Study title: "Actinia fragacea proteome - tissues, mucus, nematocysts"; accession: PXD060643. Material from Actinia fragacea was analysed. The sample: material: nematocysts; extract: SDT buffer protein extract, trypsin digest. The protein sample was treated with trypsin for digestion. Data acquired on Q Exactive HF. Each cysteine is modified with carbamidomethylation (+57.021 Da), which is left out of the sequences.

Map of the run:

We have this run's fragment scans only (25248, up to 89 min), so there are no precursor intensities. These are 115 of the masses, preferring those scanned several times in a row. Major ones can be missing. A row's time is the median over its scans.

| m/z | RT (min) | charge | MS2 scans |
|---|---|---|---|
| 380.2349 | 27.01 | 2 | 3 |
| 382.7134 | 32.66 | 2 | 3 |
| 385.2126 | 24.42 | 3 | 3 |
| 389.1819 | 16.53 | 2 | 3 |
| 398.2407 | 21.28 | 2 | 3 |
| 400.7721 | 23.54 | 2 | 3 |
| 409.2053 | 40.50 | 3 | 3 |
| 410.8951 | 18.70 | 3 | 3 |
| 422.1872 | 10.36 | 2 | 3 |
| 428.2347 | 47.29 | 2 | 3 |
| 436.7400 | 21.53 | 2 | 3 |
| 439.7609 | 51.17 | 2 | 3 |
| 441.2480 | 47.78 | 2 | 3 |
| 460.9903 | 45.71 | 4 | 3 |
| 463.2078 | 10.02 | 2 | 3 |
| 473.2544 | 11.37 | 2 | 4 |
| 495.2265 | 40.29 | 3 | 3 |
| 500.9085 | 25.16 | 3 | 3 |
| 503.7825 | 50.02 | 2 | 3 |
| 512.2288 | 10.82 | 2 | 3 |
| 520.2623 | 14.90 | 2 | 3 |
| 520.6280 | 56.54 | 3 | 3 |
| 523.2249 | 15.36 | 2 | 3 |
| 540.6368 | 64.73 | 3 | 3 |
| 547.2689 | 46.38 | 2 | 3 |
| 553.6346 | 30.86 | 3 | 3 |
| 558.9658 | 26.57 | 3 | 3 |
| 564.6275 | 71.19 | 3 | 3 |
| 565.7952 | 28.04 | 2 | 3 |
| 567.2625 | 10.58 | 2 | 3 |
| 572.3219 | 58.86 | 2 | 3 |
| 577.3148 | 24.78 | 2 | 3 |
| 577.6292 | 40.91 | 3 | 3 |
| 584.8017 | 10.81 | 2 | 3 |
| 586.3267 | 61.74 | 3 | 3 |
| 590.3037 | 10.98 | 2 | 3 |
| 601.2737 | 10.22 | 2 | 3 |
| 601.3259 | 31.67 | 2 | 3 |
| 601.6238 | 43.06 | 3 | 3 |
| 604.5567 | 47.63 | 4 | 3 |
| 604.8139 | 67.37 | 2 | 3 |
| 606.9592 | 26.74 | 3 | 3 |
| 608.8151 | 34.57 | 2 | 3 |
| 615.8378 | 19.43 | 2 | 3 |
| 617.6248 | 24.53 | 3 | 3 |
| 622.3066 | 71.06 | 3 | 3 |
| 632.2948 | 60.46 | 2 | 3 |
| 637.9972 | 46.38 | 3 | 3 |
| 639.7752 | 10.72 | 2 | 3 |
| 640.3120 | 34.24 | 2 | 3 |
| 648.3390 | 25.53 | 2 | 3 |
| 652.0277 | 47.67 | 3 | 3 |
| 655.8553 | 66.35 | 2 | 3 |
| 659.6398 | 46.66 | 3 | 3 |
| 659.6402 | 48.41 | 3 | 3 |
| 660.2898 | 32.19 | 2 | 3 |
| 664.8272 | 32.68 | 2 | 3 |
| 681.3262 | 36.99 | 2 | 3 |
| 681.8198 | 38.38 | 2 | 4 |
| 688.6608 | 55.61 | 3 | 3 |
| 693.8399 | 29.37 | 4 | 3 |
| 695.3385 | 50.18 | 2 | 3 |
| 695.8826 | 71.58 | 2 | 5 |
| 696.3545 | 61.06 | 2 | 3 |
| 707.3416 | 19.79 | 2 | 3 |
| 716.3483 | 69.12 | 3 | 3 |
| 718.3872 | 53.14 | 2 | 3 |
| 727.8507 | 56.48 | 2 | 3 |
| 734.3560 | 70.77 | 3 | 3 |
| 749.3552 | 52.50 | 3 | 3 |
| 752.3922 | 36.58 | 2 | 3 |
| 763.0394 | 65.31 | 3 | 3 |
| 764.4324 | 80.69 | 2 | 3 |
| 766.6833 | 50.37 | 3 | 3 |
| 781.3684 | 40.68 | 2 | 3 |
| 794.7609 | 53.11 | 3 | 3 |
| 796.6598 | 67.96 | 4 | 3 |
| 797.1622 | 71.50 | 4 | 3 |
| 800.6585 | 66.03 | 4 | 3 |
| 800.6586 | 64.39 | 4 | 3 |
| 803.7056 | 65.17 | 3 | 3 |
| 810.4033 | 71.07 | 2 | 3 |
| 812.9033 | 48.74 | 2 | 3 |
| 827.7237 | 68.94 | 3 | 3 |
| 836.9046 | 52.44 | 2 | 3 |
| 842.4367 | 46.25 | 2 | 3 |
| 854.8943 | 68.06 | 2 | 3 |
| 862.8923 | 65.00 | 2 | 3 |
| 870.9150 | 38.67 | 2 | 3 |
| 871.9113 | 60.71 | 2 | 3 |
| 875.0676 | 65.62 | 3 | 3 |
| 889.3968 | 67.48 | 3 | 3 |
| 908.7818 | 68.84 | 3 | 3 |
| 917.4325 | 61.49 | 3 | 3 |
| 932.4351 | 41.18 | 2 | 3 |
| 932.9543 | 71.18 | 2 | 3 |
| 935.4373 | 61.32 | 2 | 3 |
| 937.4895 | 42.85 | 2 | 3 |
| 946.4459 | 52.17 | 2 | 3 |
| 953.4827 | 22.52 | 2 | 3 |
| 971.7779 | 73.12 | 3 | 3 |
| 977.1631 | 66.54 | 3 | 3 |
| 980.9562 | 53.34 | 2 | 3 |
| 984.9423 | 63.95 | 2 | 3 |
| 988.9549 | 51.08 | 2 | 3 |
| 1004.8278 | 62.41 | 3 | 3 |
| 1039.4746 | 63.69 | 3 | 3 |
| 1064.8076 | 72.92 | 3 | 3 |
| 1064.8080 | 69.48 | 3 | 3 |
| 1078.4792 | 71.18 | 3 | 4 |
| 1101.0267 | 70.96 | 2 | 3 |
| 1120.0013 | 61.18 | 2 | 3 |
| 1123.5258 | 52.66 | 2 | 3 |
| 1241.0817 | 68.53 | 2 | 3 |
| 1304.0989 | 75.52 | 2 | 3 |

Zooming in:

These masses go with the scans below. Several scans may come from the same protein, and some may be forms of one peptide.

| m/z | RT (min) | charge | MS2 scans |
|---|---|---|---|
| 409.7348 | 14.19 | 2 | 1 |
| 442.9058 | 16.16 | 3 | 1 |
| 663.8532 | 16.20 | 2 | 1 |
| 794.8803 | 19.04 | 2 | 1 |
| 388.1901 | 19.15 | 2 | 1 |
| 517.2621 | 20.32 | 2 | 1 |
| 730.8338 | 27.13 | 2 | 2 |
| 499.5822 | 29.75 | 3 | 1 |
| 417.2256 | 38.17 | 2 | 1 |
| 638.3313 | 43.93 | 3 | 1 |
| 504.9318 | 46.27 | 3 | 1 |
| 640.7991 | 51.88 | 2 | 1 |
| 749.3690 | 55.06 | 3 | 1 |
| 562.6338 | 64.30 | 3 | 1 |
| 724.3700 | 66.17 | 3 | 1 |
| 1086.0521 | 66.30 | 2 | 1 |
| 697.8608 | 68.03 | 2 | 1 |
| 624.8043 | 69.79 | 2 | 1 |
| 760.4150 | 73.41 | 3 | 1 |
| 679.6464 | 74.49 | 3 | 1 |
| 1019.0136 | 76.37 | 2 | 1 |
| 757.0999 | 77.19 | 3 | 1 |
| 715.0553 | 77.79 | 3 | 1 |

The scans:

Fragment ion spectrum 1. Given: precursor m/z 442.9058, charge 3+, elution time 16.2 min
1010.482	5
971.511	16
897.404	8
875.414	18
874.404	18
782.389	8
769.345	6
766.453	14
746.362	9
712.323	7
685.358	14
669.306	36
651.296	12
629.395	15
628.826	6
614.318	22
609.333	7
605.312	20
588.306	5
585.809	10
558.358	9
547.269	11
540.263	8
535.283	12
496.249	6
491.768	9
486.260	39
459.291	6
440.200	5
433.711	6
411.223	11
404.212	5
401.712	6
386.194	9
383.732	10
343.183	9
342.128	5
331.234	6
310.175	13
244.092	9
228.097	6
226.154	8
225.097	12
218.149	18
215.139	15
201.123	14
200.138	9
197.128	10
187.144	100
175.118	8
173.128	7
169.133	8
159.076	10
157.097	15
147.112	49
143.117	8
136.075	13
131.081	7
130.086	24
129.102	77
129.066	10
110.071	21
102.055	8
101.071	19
Ranked matches:
  VGTSSEHAVQLAK (firm)
Protein: Uncharacterized protein LOC116291913 (LOC116291913, A0A6P8HGN3, Actinia tenebrosa)
Fragment matches: 129.102 is a2 | 147.112 is y1 | 130.086 is y1-NH3 | 614.318 is y12 2+ | 110.071 is imm(H) | 605.312 is y12-H2O 2+ | 101.071 is imm(Q) | 218.149 is y2 | 629.395 is y6 | 157.097 is b2 | 201.123 is y2-NH3 | 766.453 is y7 | 535.283 is y10 2+ | 585.809 is y11 2+ | 383.732 is y7 2+ | 491.768 is y9 2+ | 558.358 is y5 | 200.138 is y2-H2O | 102.055 is imm(E) | 331.234 is y3 | 769.345 is b8 | 459.291 is y4

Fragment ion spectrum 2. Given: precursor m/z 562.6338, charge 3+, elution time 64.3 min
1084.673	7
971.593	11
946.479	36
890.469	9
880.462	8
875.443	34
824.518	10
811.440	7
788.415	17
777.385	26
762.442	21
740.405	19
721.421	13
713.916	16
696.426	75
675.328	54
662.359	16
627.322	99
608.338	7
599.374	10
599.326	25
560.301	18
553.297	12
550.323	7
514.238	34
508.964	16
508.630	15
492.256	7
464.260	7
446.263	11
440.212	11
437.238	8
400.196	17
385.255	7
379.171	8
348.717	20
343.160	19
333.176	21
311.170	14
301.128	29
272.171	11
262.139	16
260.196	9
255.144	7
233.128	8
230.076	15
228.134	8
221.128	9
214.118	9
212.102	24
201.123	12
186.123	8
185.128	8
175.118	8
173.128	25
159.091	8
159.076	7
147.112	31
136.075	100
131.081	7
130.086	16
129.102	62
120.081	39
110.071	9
Ranked matches:
  YHVNLLASLDNLADK (firm)
Protein: Uncharacterized protein LOC116291913 (LOC116291913, A0A6P8HGN3, Actinia tenebrosa)
Fragment matches: 136.075 is imm(Y) | 627.322 is b5 | 129.102 is y1-H2O | 675.328 is y6 | 946.479 is y9 | 514.238 is b4 | 875.443 is y8 | 147.112 is y1 | 301.128 is b2 | 599.326 is a5 | 173.128 is internal-SL-CO | 333.176 is y3 | 343.160 is internal-LDN | 740.405 is b6 | 560.301 is y5 | 788.415 is y7 | 400.196 is b3 | 130.086 is y1-NH3 | 262.139 is y2 | 230.076 is internal-DN | 201.123 is internal-SL | 446.263 is y4 | 214.118 is internal-VN | 110.071 is imm(H) | 880.462 is b8-H2O | 185.128 is internal-LA | 186.123 is internal-VN-CO | 228.134 is internal-NL | 159.076 is internal-AS | 131.081 is internal-AS-CO | 811.440 is b7 | 464.260 is internal-HVNL

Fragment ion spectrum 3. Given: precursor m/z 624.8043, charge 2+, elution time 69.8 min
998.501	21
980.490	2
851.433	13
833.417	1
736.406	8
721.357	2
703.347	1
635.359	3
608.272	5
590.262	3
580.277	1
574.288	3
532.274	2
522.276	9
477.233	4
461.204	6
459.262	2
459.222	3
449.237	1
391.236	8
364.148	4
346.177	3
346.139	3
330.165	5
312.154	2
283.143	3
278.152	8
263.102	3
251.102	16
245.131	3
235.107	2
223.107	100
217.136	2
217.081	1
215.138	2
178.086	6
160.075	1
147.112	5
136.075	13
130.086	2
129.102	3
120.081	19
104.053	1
Ranked matches:
  SYFDTIMIMK (firm)
Protein: Gelsolin-like protein 1 isoform X1 (LOC116300252, A0A6P8IE70, Actinia tenebrosa)
Fragment matches: 223.107 is a2 | 998.501 is y8 | 120.081 is imm(F) | 251.102 is b2 | 851.433 is y7 | 136.075 is imm(Y) | 522.276 is y4 | 278.152 is y2 | 736.406 is y6 | 391.236 is y3 | 461.204 is internal-DTIM | 147.112 is y1 | 330.165 is internal-DTI | 364.148 is internal-FDT | 477.233 is internal-FDTI | 635.359 is y5 | 245.131 is internal-IM | 346.177 is internal-TIM | 129.102 is y1-H2O | 346.139 is internal-FDT-H2O | 263.102 is internal-FD | 312.154 is internal-DTI-H2O | 217.136 is internal-IM-CO | 215.138 is internal-TI | 980.490 is y8-H2O | 130.086 is y1-NH3 | 459.262 is internal-TIMI | 235.107 is internal-FD-CO | 833.417 is y7-H2O | 104.053 is imm(M) | 217.081 is internal-DT

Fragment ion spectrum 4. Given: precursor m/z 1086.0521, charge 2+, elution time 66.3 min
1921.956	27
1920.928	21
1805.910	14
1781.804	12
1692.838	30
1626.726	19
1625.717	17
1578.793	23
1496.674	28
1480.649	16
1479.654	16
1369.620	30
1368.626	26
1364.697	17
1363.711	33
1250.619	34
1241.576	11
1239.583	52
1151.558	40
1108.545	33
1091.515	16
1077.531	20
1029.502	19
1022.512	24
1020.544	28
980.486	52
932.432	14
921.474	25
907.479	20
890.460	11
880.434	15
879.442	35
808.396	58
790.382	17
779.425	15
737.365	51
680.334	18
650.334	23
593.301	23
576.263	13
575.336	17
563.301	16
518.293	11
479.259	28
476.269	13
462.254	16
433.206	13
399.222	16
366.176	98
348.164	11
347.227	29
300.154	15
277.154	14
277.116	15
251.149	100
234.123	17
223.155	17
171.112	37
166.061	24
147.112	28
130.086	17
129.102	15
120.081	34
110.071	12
Ranked matches:
  LHDINSQLVEDQGFLDSLK (firm)
Protein: AP complex subunit beta (LOC116292641, A0A6P8HJ22, Actinia tenebrosa)
Fragment matches: 251.149 is b2 | 366.176 is b3 | 808.396 is b7 | 1151.558 is y10 | 1250.619 is y11 | 120.081 is imm(F) | 1363.711 is y12 | 1692.838 is y15 | 347.227 is y3 | 1020.544 is b9 | 479.259 is b4 | 147.112 is y1 | 921.474 is b8 | 1022.512 is y9 | 593.301 is b5 | 1578.793 is y14 | 907.479 is y8 | 1077.531 is parent-NH3 2+ | 1029.502 is y18 2+ | 680.334 is b6 | 575.336 is y5 | 790.382 is b7-H2O | 223.155 is a2 | 130.086 is y1-NH3 | 462.254 is y4 | 779.425 is y7 | 129.102 is y1-H2O | 1805.910 is y16 | 433.206 is internal-GFLD | 110.071 is imm(H) | 348.164 is b3-H2O | 890.460 is y8-NH3

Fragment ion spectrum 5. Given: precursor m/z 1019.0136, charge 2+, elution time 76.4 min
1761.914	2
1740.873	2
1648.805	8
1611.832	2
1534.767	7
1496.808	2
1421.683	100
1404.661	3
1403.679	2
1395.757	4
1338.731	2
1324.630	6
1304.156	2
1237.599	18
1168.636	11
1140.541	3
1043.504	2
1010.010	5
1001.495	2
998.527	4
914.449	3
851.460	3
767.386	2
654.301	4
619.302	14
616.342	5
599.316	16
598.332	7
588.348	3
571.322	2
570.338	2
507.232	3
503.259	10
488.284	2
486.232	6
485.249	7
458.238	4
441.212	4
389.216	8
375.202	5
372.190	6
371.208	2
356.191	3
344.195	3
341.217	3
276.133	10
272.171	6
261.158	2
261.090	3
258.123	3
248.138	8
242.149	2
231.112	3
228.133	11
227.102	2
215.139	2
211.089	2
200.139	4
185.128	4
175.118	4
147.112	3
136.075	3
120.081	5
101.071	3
Ranked matches:
  QFLNLPSPPEFLFATCR (firm)
Protein: Uncharacterized protein LOC116288521 (LOC116288521, A0A6P8HF40, Actinia tenebrosa)
Fragment matches: 1421.683 is y12 | 1237.599 is y10 | 599.316 is b5-NH3 | 619.302 is y10 2+ | 228.133 is internal-LN | 276.133 is b2 | 503.259 is b4 | 389.216 is b3 | 248.138 is a2 | 1648.805 is y14 | 485.249 is b4-H2O | 598.332 is b5-H2O | 1534.767 is y13 | 486.232 is b4-NH3 | 1324.630 is y11 | 372.190 is b3-NH3 | 375.202 is internal-FLN | 120.081 is imm(F) | 616.342 is b5 | 1010.010 is parent-H2O 2+ | 654.301 is y5 | 200.139 is internal-LN-CO | 175.118 is y1 | 341.217 is internal-LNL | 1404.661 is y12-NH3 | 101.071 is a1 | 1140.541 is y9 | 258.123 is b2-H2O | 507.232 is y4 | 914.449 is y7 | 588.348 is a5 | 488.284 is internal-FLNL | 261.158 is internal-FL | 767.386 is y6 | 371.208 is b3-H2O | 227.102 is internal-PE | 1403.679 is y12-H2O

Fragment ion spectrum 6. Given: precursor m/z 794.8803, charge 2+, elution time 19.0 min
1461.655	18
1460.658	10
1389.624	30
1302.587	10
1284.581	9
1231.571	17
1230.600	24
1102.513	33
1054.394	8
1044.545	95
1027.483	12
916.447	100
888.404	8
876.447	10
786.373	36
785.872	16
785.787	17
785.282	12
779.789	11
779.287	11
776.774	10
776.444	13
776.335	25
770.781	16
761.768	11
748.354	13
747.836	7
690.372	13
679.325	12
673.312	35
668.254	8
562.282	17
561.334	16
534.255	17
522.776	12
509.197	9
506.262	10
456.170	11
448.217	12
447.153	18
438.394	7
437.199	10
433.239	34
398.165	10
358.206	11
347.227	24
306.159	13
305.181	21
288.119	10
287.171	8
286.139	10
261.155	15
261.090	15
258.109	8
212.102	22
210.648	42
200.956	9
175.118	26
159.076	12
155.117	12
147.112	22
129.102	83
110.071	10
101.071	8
Ranked matches:
  KASAEGEPAWEGAGTK (firm)
Protein: Gelsolin-like protein 1 isoform X1 (LOC116300252, A0A6P8IE70, Actinia tenebrosa)
Fragment matches: 916.447 is y9 | 129.102 is y1-H2O | 786.373 is parent-NH3 2+ | 673.312 is b7 | 433.239 is y5 | 1102.513 is y11 | 1389.624 is y14 | 147.112 is y1 | 305.181 is y3 | 1461.655 is y15 isotope | 562.282 is y6 | 785.872 is parent-H2O 2+ | 748.354 is y7 | 1027.483 is b10 | 358.206 is b4 | 1460.658 is y15 | 1302.587 is y13 | 288.119 is internal-SAE | 1284.581 is b13 | 287.171 is b3 | 258.109 is internal-AEG

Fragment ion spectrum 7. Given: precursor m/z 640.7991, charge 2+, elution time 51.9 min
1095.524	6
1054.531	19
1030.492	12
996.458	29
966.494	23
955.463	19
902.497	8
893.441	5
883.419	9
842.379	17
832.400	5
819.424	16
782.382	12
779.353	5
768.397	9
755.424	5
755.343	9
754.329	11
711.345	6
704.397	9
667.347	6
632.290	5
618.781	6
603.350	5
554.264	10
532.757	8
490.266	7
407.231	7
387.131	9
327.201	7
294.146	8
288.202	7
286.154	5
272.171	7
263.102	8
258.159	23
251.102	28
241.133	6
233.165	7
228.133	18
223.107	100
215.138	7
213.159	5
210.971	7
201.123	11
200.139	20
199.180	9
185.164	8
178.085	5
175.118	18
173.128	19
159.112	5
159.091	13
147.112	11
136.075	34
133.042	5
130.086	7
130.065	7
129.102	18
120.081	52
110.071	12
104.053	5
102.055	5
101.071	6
Relative to scan 3, the neutral mass is about 31.99 Da heavier. Recurring here: that scan's b2 and y1. Moved by the same mass: that scan's y4 to 554.264, y5 to 667.347, y6 to 768.397, y7 to 883.419, y8 to 1030.492.
Ranked matches:
  SYFDTIM(ox)IM(ox)K (firm)
Protein: Gelsolin-like protein 1 isoform X1 (LOC116300252, A0A6P8IE70, Actinia tenebrosa)
Fragment matches: 223.107 is a2 | 120.081 is imm(F) | 136.075 is imm(Y) | 251.102 is b2 | 966.494 is y8-CH4SO | 129.102 is y1-H2O | 819.424 is y7-CH4SO | 1030.492 is y8 | 147.112 is y1 | 554.264 is y4 | 883.419 is y7 | 704.397 is y6-CH4SO | 768.397 is y6 | 294.146 is y2 | 407.231 is y3 | 490.266 is y4-CH4SO | 130.086 is y1-NH3 | 667.347 is y5 | 104.053 is imm(M) | 603.350 is y5-CH4SO
Apparently also in the isolation window: NIVLSGGSTMFR/2 at m/z 641.34, with 175.118 is y1 | 228.133 is b2 | 327.201 is b3 | 755.343 is y7 | 842.379 is y8 | 955.463 is y9 | 1054.531 is y10

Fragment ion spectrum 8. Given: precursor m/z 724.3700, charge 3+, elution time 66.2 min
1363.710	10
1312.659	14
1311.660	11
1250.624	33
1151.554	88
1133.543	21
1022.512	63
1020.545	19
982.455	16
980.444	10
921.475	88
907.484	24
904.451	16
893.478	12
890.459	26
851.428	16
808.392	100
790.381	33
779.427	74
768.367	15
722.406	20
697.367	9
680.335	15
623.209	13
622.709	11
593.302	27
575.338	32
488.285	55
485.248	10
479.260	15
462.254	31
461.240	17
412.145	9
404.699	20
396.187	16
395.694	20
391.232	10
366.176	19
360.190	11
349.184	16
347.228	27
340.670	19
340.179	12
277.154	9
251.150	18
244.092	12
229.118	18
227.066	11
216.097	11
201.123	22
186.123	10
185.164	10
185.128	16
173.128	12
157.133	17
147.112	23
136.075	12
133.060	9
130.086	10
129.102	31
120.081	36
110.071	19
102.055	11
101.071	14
The same neutral mass as scan 4, at another charge and at about the same time. Recurring here: scan 4's y4, y5, y7, y8, y9, y10, y11 and y12.
Ranked matches:
  LHDINSQLVEDQGFLDSLK (firm)
Protein: AP complex subunit beta (LOC116292641, A0A6P8HJ22, Actinia tenebrosa)
Fragment matches: 808.392 is b7 | 1151.554 is y10 | 921.475 is b8 | 779.427 is y7 | 1022.512 is y9 | 120.081 is imm(F) | 790.381 is b7-H2O | 1250.624 is y11 | 575.338 is y5 | 129.102 is y1-H2O | 462.254 is y4 | 593.302 is b5 | 347.228 is y3 | 890.459 is y8-NH3 | 907.484 is y8 | 147.112 is y1 | 201.123 is internal-SL | 1133.543 is y10-H2O | 722.406 is y6 | 404.699 is b7 2+ | 395.694 is b7-H2O 2+ | 340.670 is b6 2+ | 366.176 is b3 | 1020.545 is b9 | 110.071 is imm(H) | 229.118 is internal-DI | 251.150 is b2 | 461.240 is b8 2+ | 904.451 is b8-NH3 | 396.187 is b7-NH3 2+ | 479.260 is b4 | 680.335 is b6 | 101.071 is imm(Q) | 893.478 is a8 | 173.128 is internal-SL-CO | 244.092 is internal-DQ | 102.055 is imm(E) | 216.097 is internal-SQ | 130.086 is y1-NH3 | 1363.710 is y12

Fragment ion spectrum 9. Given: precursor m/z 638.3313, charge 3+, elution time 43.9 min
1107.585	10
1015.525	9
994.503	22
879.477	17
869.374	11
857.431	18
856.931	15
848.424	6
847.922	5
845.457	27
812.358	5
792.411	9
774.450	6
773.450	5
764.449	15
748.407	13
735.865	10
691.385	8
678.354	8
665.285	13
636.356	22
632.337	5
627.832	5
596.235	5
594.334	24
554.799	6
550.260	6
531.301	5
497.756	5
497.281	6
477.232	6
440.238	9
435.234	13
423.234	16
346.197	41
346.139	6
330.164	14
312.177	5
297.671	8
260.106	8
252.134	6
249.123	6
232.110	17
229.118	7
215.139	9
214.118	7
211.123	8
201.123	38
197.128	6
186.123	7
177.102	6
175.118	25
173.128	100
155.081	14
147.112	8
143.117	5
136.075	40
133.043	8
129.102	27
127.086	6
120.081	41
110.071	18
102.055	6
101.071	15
Ranked matches:
  TVELDTFLN(deam)DKPVQHR (firm)
Protein: Gelsolin-like protein 1 isoform X1 (LOC116300252, A0A6P8IE70, Actinia tenebrosa)
Fragment matches: 173.128 is a2 | 120.081 is imm(F) | 201.123 is b2 | 175.118 is y1 | 994.503 is y8 | 636.356 is y5 | 857.431 is y14 2+ isotope | 110.071 is imm(H) | 879.477 is y7 | 856.931 is y14 2+ | 101.071 is imm(Q) | 764.449 is y6 | 330.164 is b3 | 1107.585 is y9 | 735.865 is y12 2+ | 440.238 is y3 | 792.411 is y13 2+ | 678.354 is y11 2+ | 229.118 is internal-VE | 102.055 is imm(E) | 249.123 is internal-TF | 197.128 is internal-PV | 477.232 is internal-LDTF | 848.424 is y14-NH3 2+ | 627.832 is y10 2+ | 497.756 is y8 2+ | 312.177 is y2 | 847.922 is y14-H2O 2+

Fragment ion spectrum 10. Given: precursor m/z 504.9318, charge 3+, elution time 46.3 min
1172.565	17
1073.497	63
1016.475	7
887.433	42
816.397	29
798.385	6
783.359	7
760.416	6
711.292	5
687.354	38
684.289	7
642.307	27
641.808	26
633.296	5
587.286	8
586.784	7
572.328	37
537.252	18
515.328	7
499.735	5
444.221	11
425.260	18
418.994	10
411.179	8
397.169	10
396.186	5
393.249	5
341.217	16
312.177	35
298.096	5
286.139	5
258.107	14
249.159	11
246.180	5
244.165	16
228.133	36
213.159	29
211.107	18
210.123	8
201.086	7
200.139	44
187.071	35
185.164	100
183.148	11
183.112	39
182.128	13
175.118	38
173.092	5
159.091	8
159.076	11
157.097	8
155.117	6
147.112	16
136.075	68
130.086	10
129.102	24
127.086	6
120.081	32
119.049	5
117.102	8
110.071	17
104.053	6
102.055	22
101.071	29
Ranked matches:
  IVQVGEAEDFIHR (firm)
Protein: Uncharacterized protein LOC116291913 (LOC116291913, A0A6P8HGN3, Actinia tenebrosa)
Fragment matches: 185.164 is a2 | 1073.497 is y9 | 200.139 is internal-VQ-CO | 887.433 is y7 | 687.354 is y5 | 175.118 is y1 | 572.328 is y4 | 228.133 is internal-VQ | 312.177 is y2 | 187.071 is internal-GE | 120.081 is imm(F) | 816.397 is y6 | 101.071 is imm(Q) | 213.159 is b2 | 642.307 is y11-NH3 2+ | 641.808 is y11-H2O 2+ | 129.102 is internal-VG-CO | 102.055 is imm(E) | 537.252 is y9 2+ | 425.260 is y3 | 1172.565 is y10 | 110.071 is imm(H) | 341.217 is b3 | 258.107 is internal-GEA | 444.221 is y7 2+ | 159.076 is internal-GE-CO | 587.286 is y10 2+ isotope | 157.097 is internal-VG | 586.784 is y10 2+ | 201.086 is internal-EA | 1016.475 is y8 | 798.385 is y6-H2O | 286.139 is internal-VGE | 173.092 is internal-EA-CO | 499.735 is y8-H2O 2+

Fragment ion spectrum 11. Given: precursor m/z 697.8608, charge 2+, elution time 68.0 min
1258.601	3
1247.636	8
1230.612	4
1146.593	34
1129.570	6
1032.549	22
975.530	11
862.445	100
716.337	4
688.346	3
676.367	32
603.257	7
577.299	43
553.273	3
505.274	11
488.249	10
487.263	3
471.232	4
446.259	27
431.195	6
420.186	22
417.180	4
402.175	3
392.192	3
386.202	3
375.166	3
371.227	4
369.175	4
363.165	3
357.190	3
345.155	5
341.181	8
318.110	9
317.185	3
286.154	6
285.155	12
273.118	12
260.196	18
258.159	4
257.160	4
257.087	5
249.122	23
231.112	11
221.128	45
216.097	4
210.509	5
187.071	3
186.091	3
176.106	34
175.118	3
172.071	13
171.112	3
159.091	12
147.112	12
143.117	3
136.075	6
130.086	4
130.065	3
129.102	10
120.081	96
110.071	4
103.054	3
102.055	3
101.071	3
Ranked matches:
  FTNGIWVMGELK (firm)
Protein: AP complex subunit beta (LOC116292641, A0A6P8HJ22, Actinia tenebrosa)
Fragment matches: 862.445 is y7 | 120.081 is imm(F) | 221.128 is a2 | 577.299 is y5 | 1146.593 is y10 | 676.367 is y6 | 446.259 is y4 | 249.122 is b2 | 420.186 is b4 | 1032.549 is y9 | 260.196 is y2 | 172.071 is internal-NG | 285.155 is internal-NGI | 159.091 is imm(W) | 147.112 is y1 | 273.118 is internal-TNG | 975.530 is y8 | 231.112 is b2-H2O | 129.102 is y1-H2O | 318.110 is internal-MGE | 1247.636 is y11 | 1129.570 is y10-NH3 | 286.154 is internal-WV | 431.195 is internal-MGEL | 345.155 is b3-H2O | 130.086 is y1-NH3 | 216.097 is internal-TN | 471.232 is internal-NGIW | 258.159 is internal-WV-CO | 371.227 is y3-H2O | 417.180 is internal-VMGE | 386.202 is internal-TNGI | 357.190 is internal-GIW | 402.175 is b4-H2O | 102.055 is imm(E) | 171.112 is internal-GI | 143.117 is internal-GI-CO | 363.165 is b3 | 392.192 is a4 | 187.071 is internal-GE

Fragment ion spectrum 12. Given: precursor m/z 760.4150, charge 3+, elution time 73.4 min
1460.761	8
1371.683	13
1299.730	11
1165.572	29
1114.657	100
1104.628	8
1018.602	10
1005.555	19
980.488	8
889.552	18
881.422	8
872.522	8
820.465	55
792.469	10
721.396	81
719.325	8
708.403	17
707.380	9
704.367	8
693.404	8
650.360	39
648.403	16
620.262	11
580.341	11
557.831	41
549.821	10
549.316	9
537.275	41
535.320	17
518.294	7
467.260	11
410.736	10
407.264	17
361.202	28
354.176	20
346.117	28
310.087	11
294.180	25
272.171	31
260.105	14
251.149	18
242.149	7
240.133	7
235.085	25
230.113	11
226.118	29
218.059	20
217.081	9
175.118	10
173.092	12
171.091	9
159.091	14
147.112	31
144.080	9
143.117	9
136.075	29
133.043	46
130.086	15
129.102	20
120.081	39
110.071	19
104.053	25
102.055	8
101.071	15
Ranked matches:
  HLTNAIAVCGQPQQLLQLFK (firm)
Protein: Mitochondrial import receptor subunit TOM20 homolog (LOC116288378, A0A6P8HEL8, Actinia tenebrosa)
Fragment matches: 1114.657 is y9 | 721.396 is b7 | 820.465 is b8 | 133.043 is imm(C(cam)) | 537.275 is b5 | 557.831 is y9 2+ | 650.360 is b6 | 120.081 is imm(F) | 147.112 is y1 | 226.118 is internal-QP | 1165.572 is b11 | 361.202 is b7 2+ | 346.117 is internal-CGQ | 294.180 is y2 | 354.176 is internal-QPQ | 218.059 is internal-CG | 129.102 is y1-H2O | 110.071 is imm(H) | 251.149 is b2 | 889.552 is y7 | 407.264 is y3 | 535.320 is y4 | 708.403 is internal-PQQLLQ | 648.403 is y5 | 101.071 is imm(Q) | 130.086 is y1-NH3 | 260.105 is internal-VC | 1299.730 is y11 | 467.260 is internal-PQQL | 580.341 is internal-PQQLL | 549.821 is y9-NH3 2+ isotope | 410.736 is b8 2+ | 792.469 is a8 | 549.316 is y9-NH3 2+ | 872.522 is y7-NH3 | 704.367 is b7-NH3 | 693.404 is a7 | 980.488 is b9 | 242.149 is internal-QL | 518.294 is y4-NH3

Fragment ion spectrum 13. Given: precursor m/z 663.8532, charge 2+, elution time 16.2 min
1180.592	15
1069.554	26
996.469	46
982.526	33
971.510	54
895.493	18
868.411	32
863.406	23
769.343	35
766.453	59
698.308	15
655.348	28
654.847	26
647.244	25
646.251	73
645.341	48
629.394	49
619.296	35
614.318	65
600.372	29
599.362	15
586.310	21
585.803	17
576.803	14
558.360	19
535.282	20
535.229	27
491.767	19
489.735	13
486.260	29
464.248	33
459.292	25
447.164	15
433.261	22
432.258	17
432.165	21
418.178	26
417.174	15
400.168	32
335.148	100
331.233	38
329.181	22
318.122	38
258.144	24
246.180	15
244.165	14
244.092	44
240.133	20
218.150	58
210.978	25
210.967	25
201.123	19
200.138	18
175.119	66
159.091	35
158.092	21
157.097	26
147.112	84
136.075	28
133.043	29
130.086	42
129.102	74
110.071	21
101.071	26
Same neutral mass as scan 1, at another charge and at about the same time. Recurring here: scan 1's y4, y5, y6, y7, y9 2+, y10 2+, y11 2+ and y12 2+.
Ranked matches:
  VGTSSEHAVQLAK (firm)
Protein: Uncharacterized protein LOC116291913 (LOC116291913, A0A6P8HGN3, Actinia tenebrosa)
Fragment matches: 147.112 is y1 | 129.102 is a2 | 614.318 is y12 2+ | 766.453 is y7 | 218.150 is y2 | 629.394 is y6 | 996.469 is b10 | 130.086 is y1-NH3 | 331.233 is y3 | 769.343 is b8 | 982.526 is y9 | 868.411 is b9 | 655.348 is parent-H2O 2+ isotope | 1069.554 is y10 | 157.097 is b2 | 101.071 is imm(Q) | 654.847 is parent-H2O 2+ | 459.292 is y4 | 258.144 is b3 | 586.310 is y11 2+ isotope | 110.071 is imm(H) | 535.282 is y10 2+ | 240.133 is b3-H2O | 491.767 is y9 2+ | 558.360 is y5 | 201.123 is y2-NH3 | 895.493 is y8 | 200.138 is y2-H2O | 585.803 is y11 2+ | 698.308 is b7 | 1180.592 is b12 | 576.803 is y11-H2O 2+ | 489.735 is b10-H2O 2+

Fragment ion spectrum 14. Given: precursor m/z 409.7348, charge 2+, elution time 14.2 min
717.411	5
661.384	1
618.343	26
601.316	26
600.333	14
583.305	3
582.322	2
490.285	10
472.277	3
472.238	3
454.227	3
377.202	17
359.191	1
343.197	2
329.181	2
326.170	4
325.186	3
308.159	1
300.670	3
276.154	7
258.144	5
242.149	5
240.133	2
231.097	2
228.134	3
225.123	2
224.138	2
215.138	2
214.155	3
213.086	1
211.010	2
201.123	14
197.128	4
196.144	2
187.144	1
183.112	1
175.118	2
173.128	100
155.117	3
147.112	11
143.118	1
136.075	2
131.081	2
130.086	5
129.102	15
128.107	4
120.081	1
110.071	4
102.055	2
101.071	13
Ranked matches:
  TVQLTEK (firm)
Protein: Gelsolin-like protein 1 isoform X1 (LOC116300252, A0A6P8IE70, Actinia tenebrosa)
Fragment matches: 173.128 is a2 | 618.343 is y5 | 601.316 is y5-NH3 | 377.202 is y3 | 129.102 is y1-H2O | 600.333 is y5-H2O | 201.123 is b2 | 101.071 is imm(Q) | 147.112 is y1 | 490.285 is y4 | 276.154 is y2 | 258.144 is y2-H2O | 717.411 is y6 | 130.086 is y1-NH3 | 242.149 is internal-QL | 197.128 is internal-LT-H2O | 214.155 is internal-QL-CO | 472.238 is internal-QLTE | 300.670 is y5-H2O 2+ | 472.277 is y4-H2O | 228.134 is internal-VQ | 325.186 is internal-QLT-H2O | 343.197 is internal-QLT | 231.097 is internal-TE | 215.138 is internal-LT | 102.055 is imm(E) | 329.181 is b3 | 359.191 is y3-H2O | 187.144 is internal-LT-CO | 213.086 is internal-TE-H2O | 183.112 is b2-H2O

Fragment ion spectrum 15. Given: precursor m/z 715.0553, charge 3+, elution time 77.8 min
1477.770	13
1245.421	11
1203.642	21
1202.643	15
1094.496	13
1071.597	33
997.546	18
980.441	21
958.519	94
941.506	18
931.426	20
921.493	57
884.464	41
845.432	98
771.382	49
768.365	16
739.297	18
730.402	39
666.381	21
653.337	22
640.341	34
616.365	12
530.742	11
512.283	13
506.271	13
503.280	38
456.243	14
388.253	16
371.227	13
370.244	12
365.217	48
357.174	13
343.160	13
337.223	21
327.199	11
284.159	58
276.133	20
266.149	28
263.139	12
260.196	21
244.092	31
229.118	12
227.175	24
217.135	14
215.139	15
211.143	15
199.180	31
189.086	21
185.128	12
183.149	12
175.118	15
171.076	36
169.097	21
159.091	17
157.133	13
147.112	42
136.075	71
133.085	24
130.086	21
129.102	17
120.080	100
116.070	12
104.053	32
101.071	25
Ranked matches:
  STLPPAVFQMLLDNLDQLK (firm)
Protein: Mitochondrial import receptor subunit TOM20 homolog (LOC116288378, A0A6P8HEL8, Actinia tenebrosa)
Fragment matches: 120.080 is imm(F) | 845.432 is y7 | 958.519 is y8 | 284.159 is b3-H2O | 921.493 is y16 2+ | 365.217 is internal-PPAV | 147.112 is y1 | 730.402 is y6 | 503.280 is y4 | 171.076 is b2-H2O | 640.341 is internal-PPAVFQ | 1071.597 is y9 | 104.053 is imm(M) | 199.180 is internal-LL-CO | 244.092 is internal-DQ | 266.149 is internal-PPA | 101.071 is imm(Q) | 227.175 is internal-LL | 666.381 is b7 | 189.086 is b2 | 169.097 is internal-PA | 1203.642 is y10 isotope | 130.086 is y1-NH3 | 260.196 is y2 | 276.133 is internal-FQ | 941.506 is b9 | 129.102 is y1-H2O | 388.253 is y3 | 211.143 is internal-LP | 215.139 is internal-TL | 1202.643 is y10 | 456.243 is internal-LLDN | 357.174 is internal-LDQ | 343.160 is internal-LDN | 512.283 is internal-PPAVF | 1477.770 is y12 | 371.227 is y3-NH3 | 183.149 is internal-LP-CO | 370.244 is y3-H2O | 616.365 is y5 | 229.118 is internal-LD

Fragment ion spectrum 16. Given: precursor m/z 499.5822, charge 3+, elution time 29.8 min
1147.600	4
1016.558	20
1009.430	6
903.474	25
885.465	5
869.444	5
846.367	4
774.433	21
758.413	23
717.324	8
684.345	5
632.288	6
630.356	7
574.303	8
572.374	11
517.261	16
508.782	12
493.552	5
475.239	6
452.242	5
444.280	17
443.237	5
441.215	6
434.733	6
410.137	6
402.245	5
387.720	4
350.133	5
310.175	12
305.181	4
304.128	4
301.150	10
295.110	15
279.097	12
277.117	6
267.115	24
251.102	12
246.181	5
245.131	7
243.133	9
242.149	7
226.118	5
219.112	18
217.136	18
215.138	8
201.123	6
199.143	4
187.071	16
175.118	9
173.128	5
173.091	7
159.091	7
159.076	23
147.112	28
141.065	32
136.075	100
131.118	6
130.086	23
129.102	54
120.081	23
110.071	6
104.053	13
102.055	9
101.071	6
Ranked matches:
  ADYMLESDKPTVK (firm)
Protein: Glutathione synthetase (LOC116300109, A0A6P8IDZ1, Actinia tenebrosa)
Fragment matches: 136.075 is imm(Y) | 129.102 is y1-H2O | 147.112 is y1 | 903.474 is y8 | 267.115 is internal-YM-CO | 159.076 is a2 | 130.086 is y1-NH3 | 774.433 is y7 | 1016.558 is y9 | 217.136 is internal-ML-CO | 444.280 is y4 | 187.071 is b2 | 295.110 is internal-YM | 104.053 is imm(M) | 279.097 is internal-DY | 251.102 is internal-DY-CO | 508.782 is y9 2+ | 572.374 is y5 | 102.055 is imm(E) | 243.133 is internal-LE | 574.303 is y10 2+ | 215.138 is internal-LE-CO | 245.131 is internal-ML | 201.123 is internal-TV | 410.137 is internal-DYM | 246.181 is y2 | 885.465 is y8-H2O | 173.128 is internal-TV-CO | 350.133 is b3 | 443.237 is y8-H2O 2+ | 452.242 is y8 2+ | 1147.600 is y10 | 387.720 is y7 2+

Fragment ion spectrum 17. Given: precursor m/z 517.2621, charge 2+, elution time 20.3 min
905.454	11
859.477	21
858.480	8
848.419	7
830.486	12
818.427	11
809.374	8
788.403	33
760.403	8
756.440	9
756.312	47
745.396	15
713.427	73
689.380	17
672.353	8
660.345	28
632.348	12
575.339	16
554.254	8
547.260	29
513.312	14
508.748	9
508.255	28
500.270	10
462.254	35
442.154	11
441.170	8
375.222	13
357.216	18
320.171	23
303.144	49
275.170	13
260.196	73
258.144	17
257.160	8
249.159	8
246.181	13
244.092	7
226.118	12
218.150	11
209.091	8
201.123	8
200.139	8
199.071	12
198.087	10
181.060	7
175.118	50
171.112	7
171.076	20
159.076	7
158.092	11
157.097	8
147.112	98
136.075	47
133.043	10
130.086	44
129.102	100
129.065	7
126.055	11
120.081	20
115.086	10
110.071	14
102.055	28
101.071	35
Ranked matches:
  QSENLSDIK (firm)
Protein: Mitochondrial import receptor subunit TOM20 homolog (LOC116288378, A0A6P8HEL8, Actinia tenebrosa)
Fragment matches: 129.102 is y1-H2O | 147.112 is y1 | 260.196 is y2 | 756.312 is b7-H2O | 130.086 is y1-NH3 | 101.071 is a1 | 462.254 is y4 | 102.055 is imm(E) | 508.255 is parent-H2O 2+ | 357.216 is y3-H2O | 689.380 is y6 | 575.339 is y5 | 375.222 is y3 | 199.071 is b2-NH3 | 905.454 is y8 | 442.154 is b4-NH3 | 818.427 is y7 | 198.087 is b2-H2O | 508.748 is parent-NH3 2+ | 672.353 is y6-NH3 | 554.254 is b5-H2O | 441.170 is b4-H2O

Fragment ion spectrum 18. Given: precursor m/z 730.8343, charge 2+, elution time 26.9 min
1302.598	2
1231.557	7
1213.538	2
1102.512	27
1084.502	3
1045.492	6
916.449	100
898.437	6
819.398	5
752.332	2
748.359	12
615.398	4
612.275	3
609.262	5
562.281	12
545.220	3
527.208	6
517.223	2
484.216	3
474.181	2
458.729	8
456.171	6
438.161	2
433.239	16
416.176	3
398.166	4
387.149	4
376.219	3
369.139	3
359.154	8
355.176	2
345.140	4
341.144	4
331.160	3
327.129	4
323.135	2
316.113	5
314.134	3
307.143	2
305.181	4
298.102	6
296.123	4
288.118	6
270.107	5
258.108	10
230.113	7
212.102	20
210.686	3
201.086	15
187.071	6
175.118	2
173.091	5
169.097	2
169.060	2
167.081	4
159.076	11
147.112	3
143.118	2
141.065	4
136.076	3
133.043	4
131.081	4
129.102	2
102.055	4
Compared with scan 6, the neutral mass is about 128.09 Da lighter. The peaks in common include that scan's y1, y3, y5, y6, y7, y9, y11 and y13. Shifted by that mass: that scan's b3 to 159.076 (b2 here), b4 to 230.113 (b3 here), b7 to 545.220 (b6 here).
Ranked matches:
  ASAEGEPAWEGAGTK (firm)
Protein: Gelsolin-like protein 1 isoform X1 (LOC116300252, A0A6P8IE70, Actinia tenebrosa)
Fragment matches: 916.449 is y9 | 1102.512 is y11 | 212.102 is b3-H2O | 433.239 is y5 | 201.086 is internal-AE | 748.359 is y7 | 562.281 is y6 | 159.076 is b2 | 258.108 is internal-AEG | 359.154 is b4 | 458.729 is y9 2+ | 1231.557 is y12 | 230.113 is b3 | 187.071 is internal-EG | 1045.492 is y10 | 298.102 is internal-EGE-H2O | 288.118 is internal-SAE | 898.437 is y9-H2O | 527.208 is b6-H2O | 819.398 is y8 | 270.107 is internal-SAE-H2O | 316.113 is internal-EGE | 173.091 is internal-AE-CO | 131.081 is a2 | 141.065 is b2-H2O | 305.181 is y3 | 341.144 is b4-H2O | 345.140 is internal-SAEG | 102.055 is imm(E) | 398.166 is b5-H2O | 387.149 is internal-AEGE | 331.160 is a4 | 612.275 is internal-PAWEGA | 416.176 is b5 | 484.216 is internal-EPAW | 147.112 is y1 | 1084.502 is y11-H2O | 376.219 is y4 | 545.220 is b6 | 129.102 is y1-H2O | 1302.598 is y13 | 169.060 is internal-EG-H2O | 169.097 is internal-PA | 517.223 is a6 | 355.176 is internal-PAW | 1213.538 is y12-H2O

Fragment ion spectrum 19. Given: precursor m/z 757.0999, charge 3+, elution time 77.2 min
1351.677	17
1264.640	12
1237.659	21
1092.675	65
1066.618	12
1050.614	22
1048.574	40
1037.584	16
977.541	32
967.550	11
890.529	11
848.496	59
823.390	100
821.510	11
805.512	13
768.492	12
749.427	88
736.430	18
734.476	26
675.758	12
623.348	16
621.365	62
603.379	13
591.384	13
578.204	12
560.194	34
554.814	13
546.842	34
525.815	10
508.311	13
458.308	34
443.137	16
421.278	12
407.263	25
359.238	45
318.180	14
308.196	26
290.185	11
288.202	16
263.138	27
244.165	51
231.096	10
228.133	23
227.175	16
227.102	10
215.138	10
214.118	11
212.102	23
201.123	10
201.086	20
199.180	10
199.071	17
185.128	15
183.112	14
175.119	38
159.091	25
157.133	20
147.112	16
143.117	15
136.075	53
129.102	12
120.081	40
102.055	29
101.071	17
Ranked matches:
  LAPPLVTLLSSEAEVQYVALR (firm)
Protein: AP complex subunit beta (LOC116292641, A0A6P8HJ22, Actinia tenebrosa)
Fragment matches: 749.427 is y6 | 1092.675 is b11 | 621.365 is y5 | 848.496 is y7 | 136.075 is imm(Y) | 359.238 is y3 | 1048.574 is y9 | 175.119 is y1 | 458.308 is y4 | 977.541 is y8 | 102.055 is imm(E) | 263.138 is internal-YV | 308.196 is internal-PPL | 407.263 is internal-PPLV | 228.133 is internal-VQ | 157.133 is a2 | 201.086 is internal-EA | 1351.677 is y12 | 101.071 is imm(Q) | 227.175 is internal-LL | 288.202 is y2 | 185.128 is b2 | 183.112 is internal-VT-H2O | 508.311 is internal-PPLVT | 591.384 is b6 | 805.512 is b8 | 1264.640 is y11 | 215.138 is internal-TL | 199.180 is internal-LL-CO | 201.123 is internal-VT

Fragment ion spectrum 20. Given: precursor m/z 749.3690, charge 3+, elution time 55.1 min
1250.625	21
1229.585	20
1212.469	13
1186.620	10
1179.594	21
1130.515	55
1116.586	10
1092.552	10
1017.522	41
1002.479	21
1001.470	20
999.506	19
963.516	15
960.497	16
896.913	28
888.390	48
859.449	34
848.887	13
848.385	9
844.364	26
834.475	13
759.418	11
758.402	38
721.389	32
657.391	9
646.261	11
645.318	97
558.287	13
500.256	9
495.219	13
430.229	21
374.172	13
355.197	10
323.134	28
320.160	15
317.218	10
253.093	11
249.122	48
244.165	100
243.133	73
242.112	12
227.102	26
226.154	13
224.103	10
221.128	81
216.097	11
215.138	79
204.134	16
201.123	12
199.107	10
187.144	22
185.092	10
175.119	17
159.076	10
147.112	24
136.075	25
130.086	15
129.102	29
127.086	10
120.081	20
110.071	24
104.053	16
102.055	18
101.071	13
Ranked matches:
  LEMYVHDIEVGTTISQGEPK (firm)
Protein: Uncharacterized protein LOC116291913 (LOC116291913, A0A6P8HGN3, Actinia tenebrosa)
Fragment matches: 244.165 is y2 | 645.318 is y6 | 215.138 is a2 | 243.133 is b2 | 1130.515 is b9 | 888.390 is b7 | 1017.522 is y10 | 758.402 is y7 | 859.449 is y8 | 129.102 is y1-H2O | 227.102 is internal-EP | 136.075 is imm(Y) | 147.112 is y1 | 110.071 is imm(H) | 430.229 is y4 | 1002.479 is y18 2+ | 1229.585 is b10 | 1001.470 is b8 | 999.506 is y10-H2O | 102.055 is imm(E) | 960.497 is y9 | 104.053 is imm(M) | 130.086 is y1-NH3 | 101.071 is imm(Q) | 226.154 is y2-H2O | 374.172 is b3 | 495.219 is internal-HDIE | 558.287 is y5 | 201.123 is internal-IS | 216.097 is internal-SQ | 253.093 is internal-HD | 1116.586 is y11 | 159.076 is internal-GT | 355.197 is y3-H2O | 199.107 is internal-EP-CO | 500.256 is y10-H2O 2+

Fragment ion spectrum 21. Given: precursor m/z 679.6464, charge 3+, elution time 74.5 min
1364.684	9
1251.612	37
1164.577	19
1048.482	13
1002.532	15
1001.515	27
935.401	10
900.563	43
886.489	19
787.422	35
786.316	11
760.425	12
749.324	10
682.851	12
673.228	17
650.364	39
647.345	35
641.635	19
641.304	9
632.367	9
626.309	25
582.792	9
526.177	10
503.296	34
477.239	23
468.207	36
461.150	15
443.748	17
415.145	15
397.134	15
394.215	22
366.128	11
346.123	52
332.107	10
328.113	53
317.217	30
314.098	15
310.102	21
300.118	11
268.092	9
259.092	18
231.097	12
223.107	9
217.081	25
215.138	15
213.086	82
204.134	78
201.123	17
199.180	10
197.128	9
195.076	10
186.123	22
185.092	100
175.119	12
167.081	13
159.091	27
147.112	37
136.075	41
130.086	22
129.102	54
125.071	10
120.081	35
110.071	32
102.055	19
Ranked matches:
  DPDSEELSYDVHFWIGK (firm)
Protein: Gelsolin-like protein 1 isoform X1 (LOC116300252, A0A6P8IE70, Actinia tenebrosa)
Fragment matches: 185.092 is a2 | 213.086 is b2 | 204.134 is y2 | 129.102 is y1-H2O | 328.113 is b3 | 346.123 is internal-SEE | 136.075 is imm(Y) | 650.364 is y5 | 147.112 is y1 | 1251.612 is y10 | 787.422 is y6 | 120.081 is imm(F) | 503.296 is y4 | 110.071 is imm(H) | 317.217 is y3 | 1001.515 is y8 | 159.091 is imm(W) | 626.309 is y10 2+ | 217.081 is internal-SE | 130.086 is y1-NH3 | 394.215 is y6 2+ | 186.123 is y2-H2O | 310.102 is b3-H2O | 886.489 is y7 | 102.055 is imm(E) | 641.635 is y16 3+ isotope | 1164.577 is y9 | 259.092 is internal-EE | 201.123 is internal-LS | 673.228 is b6 | 443.748 is y7 2+ | 415.145 is b4 | 314.098 is internal-DSE-H2O | 461.150 is internal-DSEE | 397.134 is b4-H2O | 682.851 is y11 2+ | 231.097 is internal-EE-CO | 300.118 is a3 | 786.316 is b7 | 366.128 is internal-SYD | 526.177 is b5-H2O | 332.107 is internal-DSE | 195.076 is b2-H2O | 641.304 is y16 3+ | 582.792 is y9 2+ | 1364.684 is y11

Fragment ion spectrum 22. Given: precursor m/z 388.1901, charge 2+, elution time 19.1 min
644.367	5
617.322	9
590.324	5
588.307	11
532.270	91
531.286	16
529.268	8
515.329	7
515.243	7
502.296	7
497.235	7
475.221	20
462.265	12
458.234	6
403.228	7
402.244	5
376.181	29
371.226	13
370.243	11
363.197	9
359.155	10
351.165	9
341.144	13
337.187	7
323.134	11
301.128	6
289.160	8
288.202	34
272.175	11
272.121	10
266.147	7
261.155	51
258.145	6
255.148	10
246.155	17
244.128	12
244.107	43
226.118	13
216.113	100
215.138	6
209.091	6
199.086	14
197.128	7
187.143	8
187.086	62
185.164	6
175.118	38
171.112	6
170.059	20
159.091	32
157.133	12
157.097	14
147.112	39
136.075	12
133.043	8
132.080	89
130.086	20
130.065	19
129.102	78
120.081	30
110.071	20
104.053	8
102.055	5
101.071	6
Ranked matches:
  GWGVDNK (good)
Protein: Uncharacterized protein LOC116291913 (LOC116291913, A0A6P8HGN3, Actinia tenebrosa)
Fragment matches: 216.113 is a2 | 532.270 is y5 | 129.102 is y1-H2O | 261.155 is y2 | 244.107 is b2 | 147.112 is y1 | 159.091 is imm(W) | 376.181 is y3 | 130.086 is y1-NH3 | 244.128 is y2-NH3 | 359.155 is y3-NH3 | 272.121 is internal-GVD | 351.165 is y6-NH3 2+ | 515.243 is y5-NH3 | 301.128 is b3

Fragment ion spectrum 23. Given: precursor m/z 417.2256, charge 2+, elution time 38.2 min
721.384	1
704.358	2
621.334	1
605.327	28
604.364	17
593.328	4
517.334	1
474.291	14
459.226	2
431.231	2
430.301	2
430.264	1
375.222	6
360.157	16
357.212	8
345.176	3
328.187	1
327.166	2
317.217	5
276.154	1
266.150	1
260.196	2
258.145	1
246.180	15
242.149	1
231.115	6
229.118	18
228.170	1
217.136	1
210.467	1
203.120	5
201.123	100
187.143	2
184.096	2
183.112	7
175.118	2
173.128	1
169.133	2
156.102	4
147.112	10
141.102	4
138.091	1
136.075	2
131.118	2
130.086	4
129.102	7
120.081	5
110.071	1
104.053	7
Ranked matches:
  LMDVDLK (fair)
  LDMVDLK (speculative)
Two adjacent residues could be the other way round.
Protein: Uncharacterized protein LOC116288521 (LOC116288521, A0A6P8HF40, Actinia tenebrosa), if the peptide is right
Fragment matches for the first candidate: 360.157 is b3 | 474.291 is y4 | 147.112 is y1 | 357.212 is y3-H2O | 104.053 is imm(M) | 129.102 is y1-H2O | 375.222 is y3 | 130.086 is y1-NH3 | 459.226 is b4 | 260.196 is y2 | 431.231 is a4 | 328.187 is internal-VDL | 217.136 is a2

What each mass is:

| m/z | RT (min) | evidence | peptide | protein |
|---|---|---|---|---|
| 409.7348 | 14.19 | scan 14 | TVQLTEK | Gelsolin-like protein 1 isoform X1 (A0A6P8IE70) |
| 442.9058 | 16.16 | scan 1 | VGTSSEHAVQLAK | Uncharacterized protein LOC116291913 (A0A6P8HGN3) |
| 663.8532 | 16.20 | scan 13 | VGTSSEHAVQLAK | Uncharacterized protein LOC116291913 (A0A6P8HGN3) |
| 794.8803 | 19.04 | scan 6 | KASAEGEPAWEGAGTK | Gelsolin-like protein 1 isoform X1 (A0A6P8IE70) |
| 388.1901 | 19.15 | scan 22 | GWGVDNK | Uncharacterized protein LOC116291913 (A0A6P8HGN3) |
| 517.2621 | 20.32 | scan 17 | QSENLSDIK | Mitochondrial import receptor subunit TOM20 homolog (A0A6P8HEL8) |
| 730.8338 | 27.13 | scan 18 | ASAEGEPAWEGAGTK | Gelsolin-like protein 1 isoform X1 (A0A6P8IE70) |
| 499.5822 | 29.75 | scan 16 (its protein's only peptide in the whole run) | ADYMLESDKPTVK | Glutathione synthetase (A0A6P8IDZ1) (rests on one peptide) |
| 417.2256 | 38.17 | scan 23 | LMDVDLK (uncertain) | Uncharacterized protein LOC116288521 (A0A6P8HF40), if the peptide is right |
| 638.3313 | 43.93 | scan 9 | TVELDTFLN(deam)DKPVQHR | Gelsolin-like protein 1 isoform X1 (A0A6P8IE70) |
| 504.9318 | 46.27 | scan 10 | IVQVGEAEDFIHR | Uncharacterized protein LOC116291913 (A0A6P8HGN3) |
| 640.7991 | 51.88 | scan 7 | SYFDTIM(ox)IM(ox)K | Gelsolin-like protein 1 isoform X1 (A0A6P8IE70) |
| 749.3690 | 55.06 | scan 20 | LEMYVHDIEVGTTISQGEPK | Uncharacterized protein LOC116291913 (A0A6P8HGN3) |
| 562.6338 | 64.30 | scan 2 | YHVNLLASLDNLADK | Uncharacterized protein LOC116291913 (A0A6P8HGN3) |
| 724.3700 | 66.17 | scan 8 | LHDINSQLVEDQGFLDSLK | AP complex subunit beta (A0A6P8HJ22) |
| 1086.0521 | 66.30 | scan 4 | LHDINSQLVEDQGFLDSLK | AP complex subunit beta (A0A6P8HJ22) |
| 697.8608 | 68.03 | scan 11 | FTNGIWVMGELK | AP complex subunit beta (A0A6P8HJ22) |
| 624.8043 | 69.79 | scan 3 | SYFDTIMIMK | Gelsolin-like protein 1 isoform X1 (A0A6P8IE70) |
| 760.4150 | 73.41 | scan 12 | HLTNAIAVCGQPQQLLQLFK | Mitochondrial import receptor subunit TOM20 homolog (A0A6P8HEL8) |
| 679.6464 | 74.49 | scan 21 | DPDSEELSYDVHFWIGK | Gelsolin-like protein 1 isoform X1 (A0A6P8IE70) |
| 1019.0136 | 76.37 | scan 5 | QFLNLPSPPEFLFATCR | Uncharacterized protein LOC116288521 (A0A6P8HF40) |
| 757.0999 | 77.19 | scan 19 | LAPPLVTLLSSEAEVQYVALR | AP complex subunit beta (A0A6P8HJ22) |
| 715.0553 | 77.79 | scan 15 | STLPPAVFQMLLDNLDQLK | Mitochondrial import receptor subunit TOM20 homolog (A0A6P8HEL8) |

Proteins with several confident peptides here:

- Scans 1, 2, 10, 13, 20 and 22: 5 peptides of Uncharacterized protein LOC116291913 (LOC116291913, A0A6P8HGN3, Actinia tenebrosa). These scans cover residues 32-44, 49-61, 79-98, 228-234 and 361-375 of its 388 residues.
- Scans 3, 6, 7, 9, 14, 18 and 21: 6 peptides of Gelsolin-like protein 1 isoform X1 (LOC116300252, A0A6P8IE70, Actinia tenebrosa). These scans cover residues 30-45, 84-100, 114-129, 141-150 and 178-184 of its 369 residues.
- Scans 4, 8, 11 and 19: 3 peptides of AP complex subunit beta (LOC116292641, A0A6P8HJ22, Actinia tenebrosa). These scans cover residues 148-166, 285-305 and 895-906 of its 939 residues.
- Scans 12, 15 and 17: 3 peptides of Mitochondrial import receptor subunit TOM20 homolog (LOC116288378, A0A6P8HEL8, Actinia tenebrosa). These scans cover residues 51-59 and 97-135 of its 150 residues.